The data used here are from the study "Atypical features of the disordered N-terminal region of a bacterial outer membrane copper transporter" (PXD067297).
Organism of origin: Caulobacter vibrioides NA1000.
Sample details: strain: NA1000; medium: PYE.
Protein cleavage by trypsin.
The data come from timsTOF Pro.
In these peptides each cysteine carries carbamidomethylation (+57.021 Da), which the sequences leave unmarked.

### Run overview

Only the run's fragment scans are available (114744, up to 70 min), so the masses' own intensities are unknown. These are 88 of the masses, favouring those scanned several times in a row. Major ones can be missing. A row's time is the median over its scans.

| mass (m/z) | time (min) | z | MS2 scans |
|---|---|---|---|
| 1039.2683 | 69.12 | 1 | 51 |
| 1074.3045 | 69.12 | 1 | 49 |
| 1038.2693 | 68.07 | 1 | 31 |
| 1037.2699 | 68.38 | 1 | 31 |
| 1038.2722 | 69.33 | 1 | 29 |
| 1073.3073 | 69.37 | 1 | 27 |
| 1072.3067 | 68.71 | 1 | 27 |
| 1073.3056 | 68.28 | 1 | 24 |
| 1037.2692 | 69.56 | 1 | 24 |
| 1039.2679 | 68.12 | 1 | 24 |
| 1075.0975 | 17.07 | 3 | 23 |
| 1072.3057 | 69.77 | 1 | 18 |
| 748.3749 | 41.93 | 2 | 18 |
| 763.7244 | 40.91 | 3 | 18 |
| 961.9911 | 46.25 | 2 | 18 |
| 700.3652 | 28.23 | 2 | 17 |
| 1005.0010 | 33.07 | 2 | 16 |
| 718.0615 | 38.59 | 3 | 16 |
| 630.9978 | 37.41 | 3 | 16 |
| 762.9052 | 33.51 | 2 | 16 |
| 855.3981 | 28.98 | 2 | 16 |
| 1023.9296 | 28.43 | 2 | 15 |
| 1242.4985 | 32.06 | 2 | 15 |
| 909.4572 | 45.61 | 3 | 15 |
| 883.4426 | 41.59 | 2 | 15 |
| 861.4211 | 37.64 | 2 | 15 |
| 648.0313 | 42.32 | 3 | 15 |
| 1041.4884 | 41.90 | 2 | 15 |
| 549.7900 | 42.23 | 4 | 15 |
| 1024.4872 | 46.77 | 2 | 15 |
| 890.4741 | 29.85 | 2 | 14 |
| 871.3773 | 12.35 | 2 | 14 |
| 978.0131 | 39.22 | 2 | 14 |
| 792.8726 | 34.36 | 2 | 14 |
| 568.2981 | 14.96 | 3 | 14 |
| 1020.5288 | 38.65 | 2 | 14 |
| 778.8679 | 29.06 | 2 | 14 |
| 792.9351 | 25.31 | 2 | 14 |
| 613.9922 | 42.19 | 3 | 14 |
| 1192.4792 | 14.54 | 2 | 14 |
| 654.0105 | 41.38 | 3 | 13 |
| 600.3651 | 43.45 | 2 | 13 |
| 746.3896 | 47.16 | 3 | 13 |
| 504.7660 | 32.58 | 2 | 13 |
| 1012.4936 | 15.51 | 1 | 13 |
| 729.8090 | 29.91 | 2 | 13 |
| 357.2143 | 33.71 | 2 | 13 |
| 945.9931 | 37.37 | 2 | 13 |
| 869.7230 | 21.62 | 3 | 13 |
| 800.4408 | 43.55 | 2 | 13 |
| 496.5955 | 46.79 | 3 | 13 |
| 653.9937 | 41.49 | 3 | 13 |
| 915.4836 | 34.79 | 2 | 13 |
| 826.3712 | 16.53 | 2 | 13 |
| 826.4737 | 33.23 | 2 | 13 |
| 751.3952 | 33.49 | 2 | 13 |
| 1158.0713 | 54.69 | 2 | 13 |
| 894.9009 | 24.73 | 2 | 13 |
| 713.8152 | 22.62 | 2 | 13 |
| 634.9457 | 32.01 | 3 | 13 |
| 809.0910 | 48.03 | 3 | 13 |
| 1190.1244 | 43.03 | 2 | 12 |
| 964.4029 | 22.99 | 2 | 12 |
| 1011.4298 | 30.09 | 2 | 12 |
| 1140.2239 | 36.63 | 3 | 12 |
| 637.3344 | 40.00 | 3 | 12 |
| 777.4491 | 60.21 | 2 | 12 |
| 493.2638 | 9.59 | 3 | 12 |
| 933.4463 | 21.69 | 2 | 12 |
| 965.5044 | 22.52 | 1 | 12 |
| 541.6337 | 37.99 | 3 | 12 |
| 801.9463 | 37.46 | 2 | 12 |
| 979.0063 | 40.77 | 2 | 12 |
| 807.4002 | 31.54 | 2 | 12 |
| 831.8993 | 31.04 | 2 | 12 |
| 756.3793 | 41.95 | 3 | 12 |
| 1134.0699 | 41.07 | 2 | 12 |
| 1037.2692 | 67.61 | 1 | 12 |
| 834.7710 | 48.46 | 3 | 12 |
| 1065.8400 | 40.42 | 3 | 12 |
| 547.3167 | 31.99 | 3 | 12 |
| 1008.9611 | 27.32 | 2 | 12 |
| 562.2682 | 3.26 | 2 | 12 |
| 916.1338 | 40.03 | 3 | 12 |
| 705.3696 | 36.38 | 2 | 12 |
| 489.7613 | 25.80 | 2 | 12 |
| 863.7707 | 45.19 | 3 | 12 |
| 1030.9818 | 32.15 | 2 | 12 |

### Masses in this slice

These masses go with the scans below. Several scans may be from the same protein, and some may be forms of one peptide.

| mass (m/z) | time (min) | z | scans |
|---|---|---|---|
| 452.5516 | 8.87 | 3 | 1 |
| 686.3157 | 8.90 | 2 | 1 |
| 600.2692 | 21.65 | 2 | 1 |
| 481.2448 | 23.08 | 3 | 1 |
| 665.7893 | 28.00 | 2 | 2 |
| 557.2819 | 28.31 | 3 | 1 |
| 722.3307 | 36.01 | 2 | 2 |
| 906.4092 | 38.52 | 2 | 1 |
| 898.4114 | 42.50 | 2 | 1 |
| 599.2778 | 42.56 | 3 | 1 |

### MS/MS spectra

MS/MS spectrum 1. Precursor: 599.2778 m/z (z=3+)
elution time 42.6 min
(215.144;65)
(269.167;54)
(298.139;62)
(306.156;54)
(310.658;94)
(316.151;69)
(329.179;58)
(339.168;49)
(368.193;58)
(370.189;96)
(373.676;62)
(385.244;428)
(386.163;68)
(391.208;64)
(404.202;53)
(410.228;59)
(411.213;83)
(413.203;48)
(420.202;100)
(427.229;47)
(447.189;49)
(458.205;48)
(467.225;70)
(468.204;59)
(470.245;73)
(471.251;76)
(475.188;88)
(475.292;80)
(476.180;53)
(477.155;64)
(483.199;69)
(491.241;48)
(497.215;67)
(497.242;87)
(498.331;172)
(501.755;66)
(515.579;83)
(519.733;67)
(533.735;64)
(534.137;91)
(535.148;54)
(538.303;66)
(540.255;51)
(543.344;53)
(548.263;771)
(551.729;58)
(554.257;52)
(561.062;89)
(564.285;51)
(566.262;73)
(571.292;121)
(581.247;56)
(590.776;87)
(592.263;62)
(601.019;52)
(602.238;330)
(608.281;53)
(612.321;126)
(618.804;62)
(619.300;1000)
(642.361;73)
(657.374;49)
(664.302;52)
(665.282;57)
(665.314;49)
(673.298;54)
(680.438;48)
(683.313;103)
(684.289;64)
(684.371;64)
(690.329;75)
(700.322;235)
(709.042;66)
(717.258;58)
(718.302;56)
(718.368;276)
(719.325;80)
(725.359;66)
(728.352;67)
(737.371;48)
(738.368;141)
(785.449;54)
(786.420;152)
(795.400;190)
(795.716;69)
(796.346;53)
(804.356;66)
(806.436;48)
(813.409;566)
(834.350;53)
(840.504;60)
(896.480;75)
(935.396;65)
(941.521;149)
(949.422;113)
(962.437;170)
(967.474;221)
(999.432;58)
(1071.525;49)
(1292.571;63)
Proposed peptides:
* ELSFEEVDEVAGANMR | 99%
Annotated peaks: 619.300 [y6+]; 548.263 [y5+]; 718.368 [y7+]; 962.437 [y9+]; 949.422 [b8+]; 420.202 [y3+]; 491.241 [y4+]

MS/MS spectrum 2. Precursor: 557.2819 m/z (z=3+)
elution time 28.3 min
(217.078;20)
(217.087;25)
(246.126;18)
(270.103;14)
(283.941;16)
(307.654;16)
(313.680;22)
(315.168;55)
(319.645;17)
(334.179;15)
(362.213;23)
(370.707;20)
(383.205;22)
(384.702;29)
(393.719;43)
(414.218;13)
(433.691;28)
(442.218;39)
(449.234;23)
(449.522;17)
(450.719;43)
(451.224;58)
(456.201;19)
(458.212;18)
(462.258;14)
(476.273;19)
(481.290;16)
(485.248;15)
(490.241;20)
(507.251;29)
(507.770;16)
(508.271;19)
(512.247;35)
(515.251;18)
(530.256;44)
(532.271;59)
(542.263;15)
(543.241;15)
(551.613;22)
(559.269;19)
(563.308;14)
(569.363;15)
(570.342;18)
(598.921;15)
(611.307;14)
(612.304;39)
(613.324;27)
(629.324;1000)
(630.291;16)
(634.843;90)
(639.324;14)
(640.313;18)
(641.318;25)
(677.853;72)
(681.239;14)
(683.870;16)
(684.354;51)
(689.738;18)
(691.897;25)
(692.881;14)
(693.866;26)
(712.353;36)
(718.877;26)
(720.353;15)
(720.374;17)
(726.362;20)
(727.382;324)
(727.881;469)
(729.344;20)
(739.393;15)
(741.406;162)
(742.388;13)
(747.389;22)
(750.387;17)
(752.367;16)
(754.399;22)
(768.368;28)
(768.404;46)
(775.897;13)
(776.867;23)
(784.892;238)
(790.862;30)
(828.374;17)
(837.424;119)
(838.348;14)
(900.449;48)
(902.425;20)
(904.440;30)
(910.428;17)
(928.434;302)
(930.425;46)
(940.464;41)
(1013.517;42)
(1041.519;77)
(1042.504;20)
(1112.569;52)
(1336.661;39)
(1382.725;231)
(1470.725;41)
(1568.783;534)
Proposed peptides:
* TDANRPLCLPEREV | 99%
Annotated peaks: 629.324 [y5+]; 1568.783 [y13+]; 727.881 [y12++ iso1]; 727.382 [y12++]; 928.434 [b8+]; 784.892 [y13++]; 1382.725 [y11+]; 634.843 [y10++]; 1041.519 [b9+]; 532.271 [y4+]; 315.168 [y5++]; 1112.569 [y9+]; 768.404 [b7+]; 1013.517 [a9+]; 612.304 [y5-NH3+]; 712.353 [b12++]; 512.247 [b9-H2O++]; 384.702 [b7++]; 768.368 [b13-NH3++]; 718.877 [y12-NH3++]; 776.867 [b13++]; 383.205 [int(PER)]; 551.613 [precursor-NH3+++]; 217.078 [b2+]; 902.425 [y7+]; 508.271 [y8++]; 456.201 [b8-NH3++]; 515.251 [y4-NH3+]; 750.387 [b7-H2O+]; 319.645 [b6-NH3++]; 910.428 [b8-H2O+]; 481.290 [int(NRPL)]; 270.103 [b3-H2O+]; 611.307 [y5-H2O+]; 775.897 [y13-H2O++]

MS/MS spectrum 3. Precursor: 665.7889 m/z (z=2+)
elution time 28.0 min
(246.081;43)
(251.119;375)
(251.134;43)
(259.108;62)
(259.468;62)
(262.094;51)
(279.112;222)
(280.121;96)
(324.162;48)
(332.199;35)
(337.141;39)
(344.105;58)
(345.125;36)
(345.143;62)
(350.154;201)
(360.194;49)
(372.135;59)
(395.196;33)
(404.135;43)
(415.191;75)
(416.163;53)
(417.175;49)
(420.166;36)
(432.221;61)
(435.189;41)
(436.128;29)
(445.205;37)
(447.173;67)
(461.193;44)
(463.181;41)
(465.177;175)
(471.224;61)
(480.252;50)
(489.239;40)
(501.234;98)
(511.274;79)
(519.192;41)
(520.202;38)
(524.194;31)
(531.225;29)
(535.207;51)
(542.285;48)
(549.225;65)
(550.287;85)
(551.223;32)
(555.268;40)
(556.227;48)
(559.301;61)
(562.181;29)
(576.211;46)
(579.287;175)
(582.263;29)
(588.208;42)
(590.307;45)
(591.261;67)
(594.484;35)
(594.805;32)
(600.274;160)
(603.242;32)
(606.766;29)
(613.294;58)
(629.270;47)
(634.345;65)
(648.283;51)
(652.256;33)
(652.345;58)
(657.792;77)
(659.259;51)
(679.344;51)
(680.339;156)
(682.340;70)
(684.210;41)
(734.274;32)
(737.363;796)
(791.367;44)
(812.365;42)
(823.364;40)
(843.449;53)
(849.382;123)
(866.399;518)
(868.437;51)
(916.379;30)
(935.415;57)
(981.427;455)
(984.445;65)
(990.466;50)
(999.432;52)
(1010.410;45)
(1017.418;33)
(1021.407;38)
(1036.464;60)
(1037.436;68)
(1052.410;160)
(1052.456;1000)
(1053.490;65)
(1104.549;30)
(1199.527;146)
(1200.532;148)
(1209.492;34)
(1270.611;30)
Proposed peptides:
* MFADEGTFQER | 99%
Annotated peaks: 1052.456 [y9+]; 737.363 [y6+]; 866.399 [y7+]; 981.427 [y8+]; 251.119 [a2+]; 279.112 [b2+]; 350.154 [b3+]; 465.177 [b4+]; 579.287 [y4+]; 600.274 [y10++]; 680.339 [y5+]; 1200.532 [y10+ iso1]; 1199.527 [y10+]; 849.382 [y7-NH3+]; 415.191 [y3-NH3+]; 447.173 [b4-H2O+]; 591.261 [y10-H2O++]; 432.221 [y3+]; 576.211 [b5-H2O+]; 1010.410 [b9-NH3+]; 435.189 [int(EGTF)]; 463.181 [int(FADE)]; 734.274 [b7-H2O+]

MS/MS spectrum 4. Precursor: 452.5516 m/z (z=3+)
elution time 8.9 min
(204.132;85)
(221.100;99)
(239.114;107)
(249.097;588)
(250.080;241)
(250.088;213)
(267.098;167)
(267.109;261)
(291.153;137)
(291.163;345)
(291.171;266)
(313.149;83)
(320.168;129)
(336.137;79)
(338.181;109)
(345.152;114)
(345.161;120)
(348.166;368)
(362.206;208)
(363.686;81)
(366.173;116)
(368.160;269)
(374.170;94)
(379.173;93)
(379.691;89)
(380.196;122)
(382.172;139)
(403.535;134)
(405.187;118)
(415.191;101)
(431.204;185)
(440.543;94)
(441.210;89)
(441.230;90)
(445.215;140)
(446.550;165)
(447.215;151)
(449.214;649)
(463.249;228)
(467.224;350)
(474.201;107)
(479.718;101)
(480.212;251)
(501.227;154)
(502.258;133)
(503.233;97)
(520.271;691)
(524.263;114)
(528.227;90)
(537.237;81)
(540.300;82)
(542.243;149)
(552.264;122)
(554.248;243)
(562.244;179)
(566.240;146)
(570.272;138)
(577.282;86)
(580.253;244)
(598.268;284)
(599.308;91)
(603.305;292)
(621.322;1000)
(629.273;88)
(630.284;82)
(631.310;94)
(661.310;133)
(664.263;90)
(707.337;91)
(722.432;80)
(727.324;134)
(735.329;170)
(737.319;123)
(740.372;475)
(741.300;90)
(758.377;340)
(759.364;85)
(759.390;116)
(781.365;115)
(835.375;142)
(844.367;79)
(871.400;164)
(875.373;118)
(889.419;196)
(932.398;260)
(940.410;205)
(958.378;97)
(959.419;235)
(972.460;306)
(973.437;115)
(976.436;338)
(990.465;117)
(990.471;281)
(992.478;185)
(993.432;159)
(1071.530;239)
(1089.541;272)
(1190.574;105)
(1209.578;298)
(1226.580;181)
Proposed peptides:
* EHVTMHTGTASGK | 99%
Annotated peaks: 621.322 [y7+]; 520.271 [y6+]; 449.214 [b4-H2O+]; 249.097 [b2-H2O+]; 740.372 [y8-H2O+]; 348.166 [b3-H2O+]; 467.224 [b4+]; 291.163 [y3+]; 758.377 [y8+]; 976.436 [b9-H2O+]; 972.460 [y10-H2O+]; 1209.578 [y12-NH3+]; 603.305 [y7-H2O+]; 598.268 [b5+]; 1089.541 [y11+]; 368.160 [b6++]; 267.109 [b2+]; 580.253 [b5-H2O+]; 1071.530 [y11-H2O+]; 463.249 [y5+]; 362.206 [y4+]; 889.419 [y9+]; 1226.580 [y12+]; 735.329 [b6+]; 446.550 [precursor-H2O+++]; 871.400 [y9-H2O+]; 445.215 [y9++]; 570.272 [a5+]; 502.258 [y6-H2O+]; 875.373 [b8-H2O+]; 990.465 [y10+]; 366.173 [b3+]; 973.437 [y10-NH3+]; 338.181 [a3+]; 239.114 [a2+]; 379.691 [y8++]; 204.132 [y2+]

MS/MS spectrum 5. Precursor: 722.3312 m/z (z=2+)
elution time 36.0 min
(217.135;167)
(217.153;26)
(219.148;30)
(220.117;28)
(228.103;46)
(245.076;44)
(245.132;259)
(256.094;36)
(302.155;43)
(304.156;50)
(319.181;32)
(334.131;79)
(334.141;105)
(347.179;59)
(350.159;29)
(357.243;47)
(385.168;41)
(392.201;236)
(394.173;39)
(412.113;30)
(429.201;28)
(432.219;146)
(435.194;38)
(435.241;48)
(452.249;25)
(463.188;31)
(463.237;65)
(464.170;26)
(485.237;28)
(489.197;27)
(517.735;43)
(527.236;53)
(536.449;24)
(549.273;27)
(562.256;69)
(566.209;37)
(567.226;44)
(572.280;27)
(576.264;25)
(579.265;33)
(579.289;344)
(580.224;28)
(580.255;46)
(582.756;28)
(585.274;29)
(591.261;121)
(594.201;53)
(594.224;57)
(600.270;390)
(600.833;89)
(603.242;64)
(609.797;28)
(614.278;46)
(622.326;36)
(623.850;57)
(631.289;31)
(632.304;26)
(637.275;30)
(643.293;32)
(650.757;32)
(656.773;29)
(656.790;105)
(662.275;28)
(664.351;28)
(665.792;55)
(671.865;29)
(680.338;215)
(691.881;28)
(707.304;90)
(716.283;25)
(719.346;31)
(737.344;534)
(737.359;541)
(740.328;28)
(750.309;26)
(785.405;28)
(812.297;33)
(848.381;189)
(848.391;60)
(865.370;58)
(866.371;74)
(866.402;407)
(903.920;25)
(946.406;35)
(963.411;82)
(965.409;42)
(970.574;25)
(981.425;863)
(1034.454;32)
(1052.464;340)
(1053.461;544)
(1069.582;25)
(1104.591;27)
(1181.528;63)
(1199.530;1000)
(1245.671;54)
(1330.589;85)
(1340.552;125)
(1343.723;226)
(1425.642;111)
Compared with scan 3, the neutral mass is about 113.08 Da heavier. The peaks in common include that scan's y4+, y5+, y6+, y7+, y8+, y9+, y10+ and y10++. Shifted by that mass: that scan's b2+ to 392.201 (b3+ here), b3+ to 463.237 (b4+ here).
Proposed peptides:
* LMFADEGTFQER | 99%
Annotated peaks: 1199.530 [y10+]; 981.425 [y8+]; 737.359 [y6+]; 866.402 [y7+]; 600.270 [y10++]; 579.289 [y4+]; 1052.464 [y9+]; 245.132 [b2+]; 392.201 [b3+]; 680.338 [y5+]; 217.135 [a2+]; 432.219 [y3+]; 591.261 [y10-H2O++]; 656.790 [y11-H2O++]; 334.141 [int(FAD)]; 707.304 [b6+]; 1330.589 [y11+]; 963.411 [y8-H2O+]; 562.256 [y4-NH3+]; 463.237 [b4+]; 1181.528 [y10-H2O+]; 848.391 [y7-H2O+]; 865.370 [b8+]; 665.792 [y11++]; 304.156 [y2+]; 435.241 [a4+]; 245.076 [int(DE)]; 517.735 [y9-H2O++]; 1034.454 [y9-H2O+]; 719.346 [y6-H2O+]

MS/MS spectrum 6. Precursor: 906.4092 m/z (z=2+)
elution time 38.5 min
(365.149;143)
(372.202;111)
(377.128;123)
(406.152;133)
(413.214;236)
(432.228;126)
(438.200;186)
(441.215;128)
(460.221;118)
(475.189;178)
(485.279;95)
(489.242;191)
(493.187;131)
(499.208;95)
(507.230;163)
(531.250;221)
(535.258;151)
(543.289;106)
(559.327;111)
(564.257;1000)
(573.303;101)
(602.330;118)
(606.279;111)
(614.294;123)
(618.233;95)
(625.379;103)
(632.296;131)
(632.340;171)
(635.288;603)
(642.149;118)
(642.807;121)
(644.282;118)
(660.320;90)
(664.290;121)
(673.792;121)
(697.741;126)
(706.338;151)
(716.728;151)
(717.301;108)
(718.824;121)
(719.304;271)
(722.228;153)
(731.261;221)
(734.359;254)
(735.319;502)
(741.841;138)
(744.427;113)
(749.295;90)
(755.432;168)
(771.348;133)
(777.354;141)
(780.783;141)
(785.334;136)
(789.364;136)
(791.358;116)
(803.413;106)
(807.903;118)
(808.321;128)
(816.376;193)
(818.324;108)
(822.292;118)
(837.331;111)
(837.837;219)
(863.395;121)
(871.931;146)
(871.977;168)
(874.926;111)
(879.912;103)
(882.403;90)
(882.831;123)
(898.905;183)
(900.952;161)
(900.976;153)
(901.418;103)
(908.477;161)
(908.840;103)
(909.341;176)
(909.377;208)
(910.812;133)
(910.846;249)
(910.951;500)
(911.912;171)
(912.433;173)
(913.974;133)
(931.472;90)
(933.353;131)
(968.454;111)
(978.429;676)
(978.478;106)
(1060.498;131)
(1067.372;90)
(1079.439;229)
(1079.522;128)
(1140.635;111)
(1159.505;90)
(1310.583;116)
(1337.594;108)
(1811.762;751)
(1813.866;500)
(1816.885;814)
Compared with scan 1, this peptide measures about 15.99 Da heavier. Shifted by that mass: scan 1's y4+ to 507.230, y5+ to 564.257, y6+ to 635.288, y7+ to 734.359, y9+ to 978.429.
Proposed peptides:
* ELSFEEVDEVAGANM(ox)R | 99%
Annotated peaks: 564.257 [y5+]; 978.429 [y9+]; 635.288 [y6+]; 735.319 [b6+]; 734.359 [y7+]; 816.376 [b7-H2O+]; 507.230 [y4+]; 741.841 [y13++]; 785.334 [y14++]; 863.395 [y8+]; 606.279 [b5+]; 717.301 [b6-H2O+]; 1159.505 [b10-H2O+]

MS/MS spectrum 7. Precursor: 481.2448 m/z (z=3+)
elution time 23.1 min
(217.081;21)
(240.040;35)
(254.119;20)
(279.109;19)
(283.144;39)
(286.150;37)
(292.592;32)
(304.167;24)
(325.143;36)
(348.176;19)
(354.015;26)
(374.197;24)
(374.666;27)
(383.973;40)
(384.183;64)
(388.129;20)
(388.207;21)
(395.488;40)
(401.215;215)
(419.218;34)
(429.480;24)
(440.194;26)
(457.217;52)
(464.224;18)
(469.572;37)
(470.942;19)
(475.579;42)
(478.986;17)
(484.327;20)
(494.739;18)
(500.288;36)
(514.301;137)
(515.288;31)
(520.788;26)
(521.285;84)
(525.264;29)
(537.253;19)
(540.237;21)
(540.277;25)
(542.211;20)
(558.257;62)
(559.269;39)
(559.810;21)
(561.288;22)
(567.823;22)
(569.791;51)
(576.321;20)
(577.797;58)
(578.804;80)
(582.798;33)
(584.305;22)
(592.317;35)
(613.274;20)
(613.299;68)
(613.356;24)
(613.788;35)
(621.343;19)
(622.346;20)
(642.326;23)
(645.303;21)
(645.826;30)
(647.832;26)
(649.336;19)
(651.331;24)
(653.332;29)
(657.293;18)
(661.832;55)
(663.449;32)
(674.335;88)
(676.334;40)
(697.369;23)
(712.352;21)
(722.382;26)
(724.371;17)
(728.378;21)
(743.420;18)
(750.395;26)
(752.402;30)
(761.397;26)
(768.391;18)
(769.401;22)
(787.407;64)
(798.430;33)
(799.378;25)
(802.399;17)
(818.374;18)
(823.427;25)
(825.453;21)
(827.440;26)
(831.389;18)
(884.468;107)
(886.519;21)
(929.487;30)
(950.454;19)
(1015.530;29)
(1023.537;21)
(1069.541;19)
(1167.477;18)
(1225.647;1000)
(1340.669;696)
Relative to scan 2, this peptide measures about 228.11 Da lighter. The peaks in common include that scan's b2+ and b7+. Shifted by that mass, divided by the ion's charge: that scan's y4+ to 304.167 (y2+ here), y5+ to 401.215 (y3+ here), y9+ to 884.468 (y7+ here), y10++ to 520.788 (y8++ here), y13+ to 1340.669 (y11+ here).
Proposed peptides:
* TDANRPLCLPER | 99%
Annotated peaks: 1225.647 [y10+]; 1340.669 [y11+]; 401.215 [y3+]; 514.301 [y4+]; 884.468 [y7+]; 674.335 [y5+]; 384.183 [y3-NH3+]; 787.407 [y6+]; 558.257 [b5+]; 577.797 [y9++]; 661.832 [y11-H2O++]; 457.217 [int(DANR)]; 569.791 [b10++]; 475.579 [precursor-NH3+++]; 286.150 [y2-H2O+]; 750.395 [b7-H2O+]; 520.788 [y8++]; 304.167 [y2+]; 769.401 [y6-H2O+]; 217.081 [b2+]; 1023.537 [y8-NH3+]; 657.293 [y5-NH3+]; 768.391 [b7+]

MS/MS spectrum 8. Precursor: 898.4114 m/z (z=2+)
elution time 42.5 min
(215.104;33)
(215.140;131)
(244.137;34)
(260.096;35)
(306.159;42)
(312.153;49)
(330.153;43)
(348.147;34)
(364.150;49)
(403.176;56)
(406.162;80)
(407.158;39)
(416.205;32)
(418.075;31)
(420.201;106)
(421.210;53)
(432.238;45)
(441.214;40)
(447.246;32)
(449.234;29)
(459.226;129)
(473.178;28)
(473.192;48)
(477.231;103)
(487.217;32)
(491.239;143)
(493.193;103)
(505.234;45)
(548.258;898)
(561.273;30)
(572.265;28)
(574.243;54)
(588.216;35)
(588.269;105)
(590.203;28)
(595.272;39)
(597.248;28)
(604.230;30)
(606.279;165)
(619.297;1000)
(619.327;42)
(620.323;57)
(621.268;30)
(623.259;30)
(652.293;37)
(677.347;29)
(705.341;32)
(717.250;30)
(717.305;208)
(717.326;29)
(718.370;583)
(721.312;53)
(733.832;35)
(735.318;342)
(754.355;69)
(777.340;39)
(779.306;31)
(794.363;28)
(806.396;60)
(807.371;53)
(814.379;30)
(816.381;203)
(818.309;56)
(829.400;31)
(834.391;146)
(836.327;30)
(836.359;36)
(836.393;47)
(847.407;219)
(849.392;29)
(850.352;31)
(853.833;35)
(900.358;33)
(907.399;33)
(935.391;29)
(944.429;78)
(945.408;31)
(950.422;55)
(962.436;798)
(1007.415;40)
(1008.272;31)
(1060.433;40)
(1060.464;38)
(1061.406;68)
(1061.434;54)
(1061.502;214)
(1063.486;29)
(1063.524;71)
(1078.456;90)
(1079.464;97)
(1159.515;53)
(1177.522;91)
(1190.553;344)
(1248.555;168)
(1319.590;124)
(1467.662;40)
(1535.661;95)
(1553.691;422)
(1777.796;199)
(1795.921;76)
The same neutral mass as scan 1, at another charge and at about the same time. Recurring here: scan 1's y3+, y4+, y5+, y6+, y7+ and y9+.
Proposed peptides:
* ELSFEEVDEVAGANMR | 99%
Annotated peaks: 619.297 [y6+]; 548.258 [y5+]; 962.436 [y9+]; 718.370 [y7+]; 1553.691 [y14+]; 1190.553 [y11+]; 735.318 [b6+]; 847.407 [y8+]; 1061.502 [y10+]; 717.305 [b6-H2O+]; 816.381 [b7-H2O+]; 1248.555 [b11+]; 606.279 [b5+]; 834.391 [b7+]; 491.239 [y4+]; 215.140 [a2+]; 459.226 [b4-H2O+]; 1319.590 [y12+]; 420.201 [y3+]; 588.269 [b5-H2O+]; 477.231 [b4+]; 493.193 [int(SFEE)]; 1079.464 [b9+ iso1]; 1535.661 [y14-H2O+]; 1177.522 [b10+]; 1078.456 [b9+]; 406.162 [int(FEE)]; 944.429 [y9-H2O+]; 806.396 [a7+]; 403.176 [y3-NH3+]; 1159.515 [b10-H2O+]; 312.153 [b3-H2O+]; 364.150 [int(SFE)]; 306.159 [y2+]; 1060.433 [b9-H2O+]; 777.340 [y14++]; 733.832 [y13++]; 215.104 [int(VD)]; 945.408 [y9-NH3+]; 829.400 [y8-H2O+]

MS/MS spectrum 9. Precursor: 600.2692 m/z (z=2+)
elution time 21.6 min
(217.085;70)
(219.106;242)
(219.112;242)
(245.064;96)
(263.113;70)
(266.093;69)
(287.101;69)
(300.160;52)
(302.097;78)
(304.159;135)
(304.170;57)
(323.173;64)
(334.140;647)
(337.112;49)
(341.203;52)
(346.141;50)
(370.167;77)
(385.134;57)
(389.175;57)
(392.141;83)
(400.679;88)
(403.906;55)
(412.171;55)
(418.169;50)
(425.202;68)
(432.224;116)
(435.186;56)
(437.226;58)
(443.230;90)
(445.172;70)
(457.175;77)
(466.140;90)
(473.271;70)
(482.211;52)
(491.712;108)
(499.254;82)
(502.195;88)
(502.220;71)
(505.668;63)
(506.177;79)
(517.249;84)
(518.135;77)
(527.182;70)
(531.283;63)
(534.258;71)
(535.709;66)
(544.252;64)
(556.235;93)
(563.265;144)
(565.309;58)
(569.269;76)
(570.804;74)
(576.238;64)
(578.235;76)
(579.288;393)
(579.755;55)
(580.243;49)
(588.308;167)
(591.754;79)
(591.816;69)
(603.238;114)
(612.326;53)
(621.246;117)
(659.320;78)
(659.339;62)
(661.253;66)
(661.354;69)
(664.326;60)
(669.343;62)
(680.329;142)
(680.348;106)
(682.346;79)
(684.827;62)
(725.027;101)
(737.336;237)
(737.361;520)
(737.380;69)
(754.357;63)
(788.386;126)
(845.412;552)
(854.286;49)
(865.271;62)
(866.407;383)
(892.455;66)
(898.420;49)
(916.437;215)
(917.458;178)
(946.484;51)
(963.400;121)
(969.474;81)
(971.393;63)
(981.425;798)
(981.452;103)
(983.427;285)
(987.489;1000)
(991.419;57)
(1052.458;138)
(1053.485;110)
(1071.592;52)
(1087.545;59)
Relative to scan 3, the neutral mass is about 131.04 Da lighter. Recurring here: that scan's y3+, y4+, y5+, y6+, y7+, y8+ and y9+. Shifted by that mass: scan 3's b3+ to 219.112 (b2+ here), b4+ to 334.140 (b3+ here).
Proposed peptides:
* FADEGTFQER | 99%
Annotated peaks: 981.425 [y8+]; 334.140 [b3+]; 737.361 [y6+]; 579.288 [y4+]; 866.407 [y7+]; 219.112 [b2+]; 680.329 [y5+]; 1052.458 [y9+]; 304.159 [y2+]; 963.400 [y8-H2O+]; 621.246 [b6+]; 432.224 [y3+]; 603.238 [b6-H2O+]; 502.195 [b5-H2O+]; 591.754 [precursor-NH3++]; 302.097 [int(DEG)]; 445.172 [b4-H2O+]; 435.186 [int(EGTF)]; 482.211 [y8-H2O++]

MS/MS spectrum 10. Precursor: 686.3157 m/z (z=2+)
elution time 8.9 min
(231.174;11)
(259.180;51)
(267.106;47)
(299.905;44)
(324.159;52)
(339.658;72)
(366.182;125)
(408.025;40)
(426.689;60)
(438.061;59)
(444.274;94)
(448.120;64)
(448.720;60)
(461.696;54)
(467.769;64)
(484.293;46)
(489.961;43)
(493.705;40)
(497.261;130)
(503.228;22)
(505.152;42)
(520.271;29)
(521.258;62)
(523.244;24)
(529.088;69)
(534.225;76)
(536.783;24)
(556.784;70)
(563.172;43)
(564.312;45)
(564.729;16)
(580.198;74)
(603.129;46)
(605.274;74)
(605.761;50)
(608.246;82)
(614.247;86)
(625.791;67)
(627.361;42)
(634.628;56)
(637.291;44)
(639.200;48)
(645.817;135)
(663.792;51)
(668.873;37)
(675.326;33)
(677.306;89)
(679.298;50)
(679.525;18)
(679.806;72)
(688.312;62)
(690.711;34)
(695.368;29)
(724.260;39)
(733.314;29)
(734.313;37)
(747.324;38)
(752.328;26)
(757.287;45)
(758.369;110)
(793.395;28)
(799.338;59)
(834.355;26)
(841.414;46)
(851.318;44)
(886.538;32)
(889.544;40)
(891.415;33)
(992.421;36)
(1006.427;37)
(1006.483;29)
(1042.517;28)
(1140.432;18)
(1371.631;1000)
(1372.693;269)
Against scan 4, the neutral mass is about 15.98 Da heavier. The peaks in common include that scan's b2+, b3+, y6+ and y8+.
Proposed peptides:
* EHVTM(ox)HTGTASGK | 90%
Annotated peaks: 1371.631 [precursor+]; 366.182 [b3+]; 758.369 [y8+]; 677.306 [precursor-H2O++]; 426.689 [b7++]; 267.106 [b2+]; 841.414 [y9-CH4SO+]; 992.421 [b9-H2O+]; 520.271 [y6+]; 733.314 [b6-H2O+]; 834.355 [b7-H2O+]

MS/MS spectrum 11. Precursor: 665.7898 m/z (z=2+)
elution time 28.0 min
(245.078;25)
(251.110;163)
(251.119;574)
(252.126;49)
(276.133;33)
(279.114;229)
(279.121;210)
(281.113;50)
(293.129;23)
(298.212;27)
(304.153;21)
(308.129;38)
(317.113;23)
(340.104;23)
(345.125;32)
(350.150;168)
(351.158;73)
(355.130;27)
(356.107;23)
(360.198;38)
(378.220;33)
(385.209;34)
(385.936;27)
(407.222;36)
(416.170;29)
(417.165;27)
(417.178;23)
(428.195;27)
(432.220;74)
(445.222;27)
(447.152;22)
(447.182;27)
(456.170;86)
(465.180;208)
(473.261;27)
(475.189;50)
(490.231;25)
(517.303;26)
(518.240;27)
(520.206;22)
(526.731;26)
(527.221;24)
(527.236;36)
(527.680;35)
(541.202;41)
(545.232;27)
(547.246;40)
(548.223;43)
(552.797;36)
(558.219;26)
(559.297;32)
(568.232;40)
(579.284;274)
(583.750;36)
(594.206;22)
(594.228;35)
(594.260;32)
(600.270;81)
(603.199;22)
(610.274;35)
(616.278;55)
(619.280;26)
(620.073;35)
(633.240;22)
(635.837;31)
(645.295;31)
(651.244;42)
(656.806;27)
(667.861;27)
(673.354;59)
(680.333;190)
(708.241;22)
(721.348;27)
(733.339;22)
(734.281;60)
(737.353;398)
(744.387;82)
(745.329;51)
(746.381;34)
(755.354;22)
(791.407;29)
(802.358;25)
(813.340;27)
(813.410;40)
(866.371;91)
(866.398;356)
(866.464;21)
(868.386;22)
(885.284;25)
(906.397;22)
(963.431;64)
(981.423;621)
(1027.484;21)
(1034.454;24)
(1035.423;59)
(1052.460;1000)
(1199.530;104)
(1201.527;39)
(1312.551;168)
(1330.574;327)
Same precursor as scan 3 and at about the same time. Recurring here: that scan's y4+, y5+, y6+, y7+, y8+, y9+, y10+ and y10++.
Proposed peptides:
* MFADEGTFQER | 99%
Annotated peaks: 1052.460 [y9+]; 981.423 [y8+]; 251.119 [a2+]; 737.353 [y6+]; 866.398 [y7+]; 1330.574 [precursor+]; 579.284 [y4+]; 279.114 [b2+]; 465.180 [b4+]; 680.333 [y5+]; 350.150 [b3+]; 1199.530 [y10+]; 600.270 [y10++]; 432.220 [y3+]; 963.431 [y8-H2O+]; 734.281 [b7-H2O+]; 1035.423 [y9-NH3+]; 651.244 [b6+]; 594.228 [b5+]; 276.133 [int(FQ)]; 526.731 [y9++]; 1034.454 [y9-H2O+]; 633.240 [b6-H2O+]

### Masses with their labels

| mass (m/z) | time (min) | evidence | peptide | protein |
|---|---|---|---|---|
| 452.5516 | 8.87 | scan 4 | EHVTMHTGTASGK | lpxA |
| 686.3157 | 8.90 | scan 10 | EHVTM(ox)HTGTASGK | lpxA |
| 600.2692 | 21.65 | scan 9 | FADEGTFQER | lpxA |
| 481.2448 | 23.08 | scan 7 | TDANRPLCLPER | lpxA |
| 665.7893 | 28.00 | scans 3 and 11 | MFADEGTFQER | lpxA |
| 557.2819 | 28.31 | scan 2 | TDANRPLCLPEREV | lpxA |
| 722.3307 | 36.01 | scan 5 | LMFADEGTFQER | lpxA |
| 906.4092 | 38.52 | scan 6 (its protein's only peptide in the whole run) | ELSFEEVDEVAGANM(ox)R | cdzC (rests on one peptide) |
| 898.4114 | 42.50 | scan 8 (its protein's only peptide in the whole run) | ELSFEEVDEVAGANMR | cdzC (rests on one peptide) |
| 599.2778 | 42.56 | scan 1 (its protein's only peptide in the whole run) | ELSFEEVDEVAGANMR | cdzC (rests on one peptide) |

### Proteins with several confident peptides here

- Scans 2, 3, 4, 5, 7, 9, 10 and 11: 6 peptides of Acyl-[acyl-carrier-protein]--UDP-N-acetylglucosamine O-acyltransferase (lpxA, B8GWR1). These scans cover residues 89-101, 216-227 and 250-263 of its 263 residues.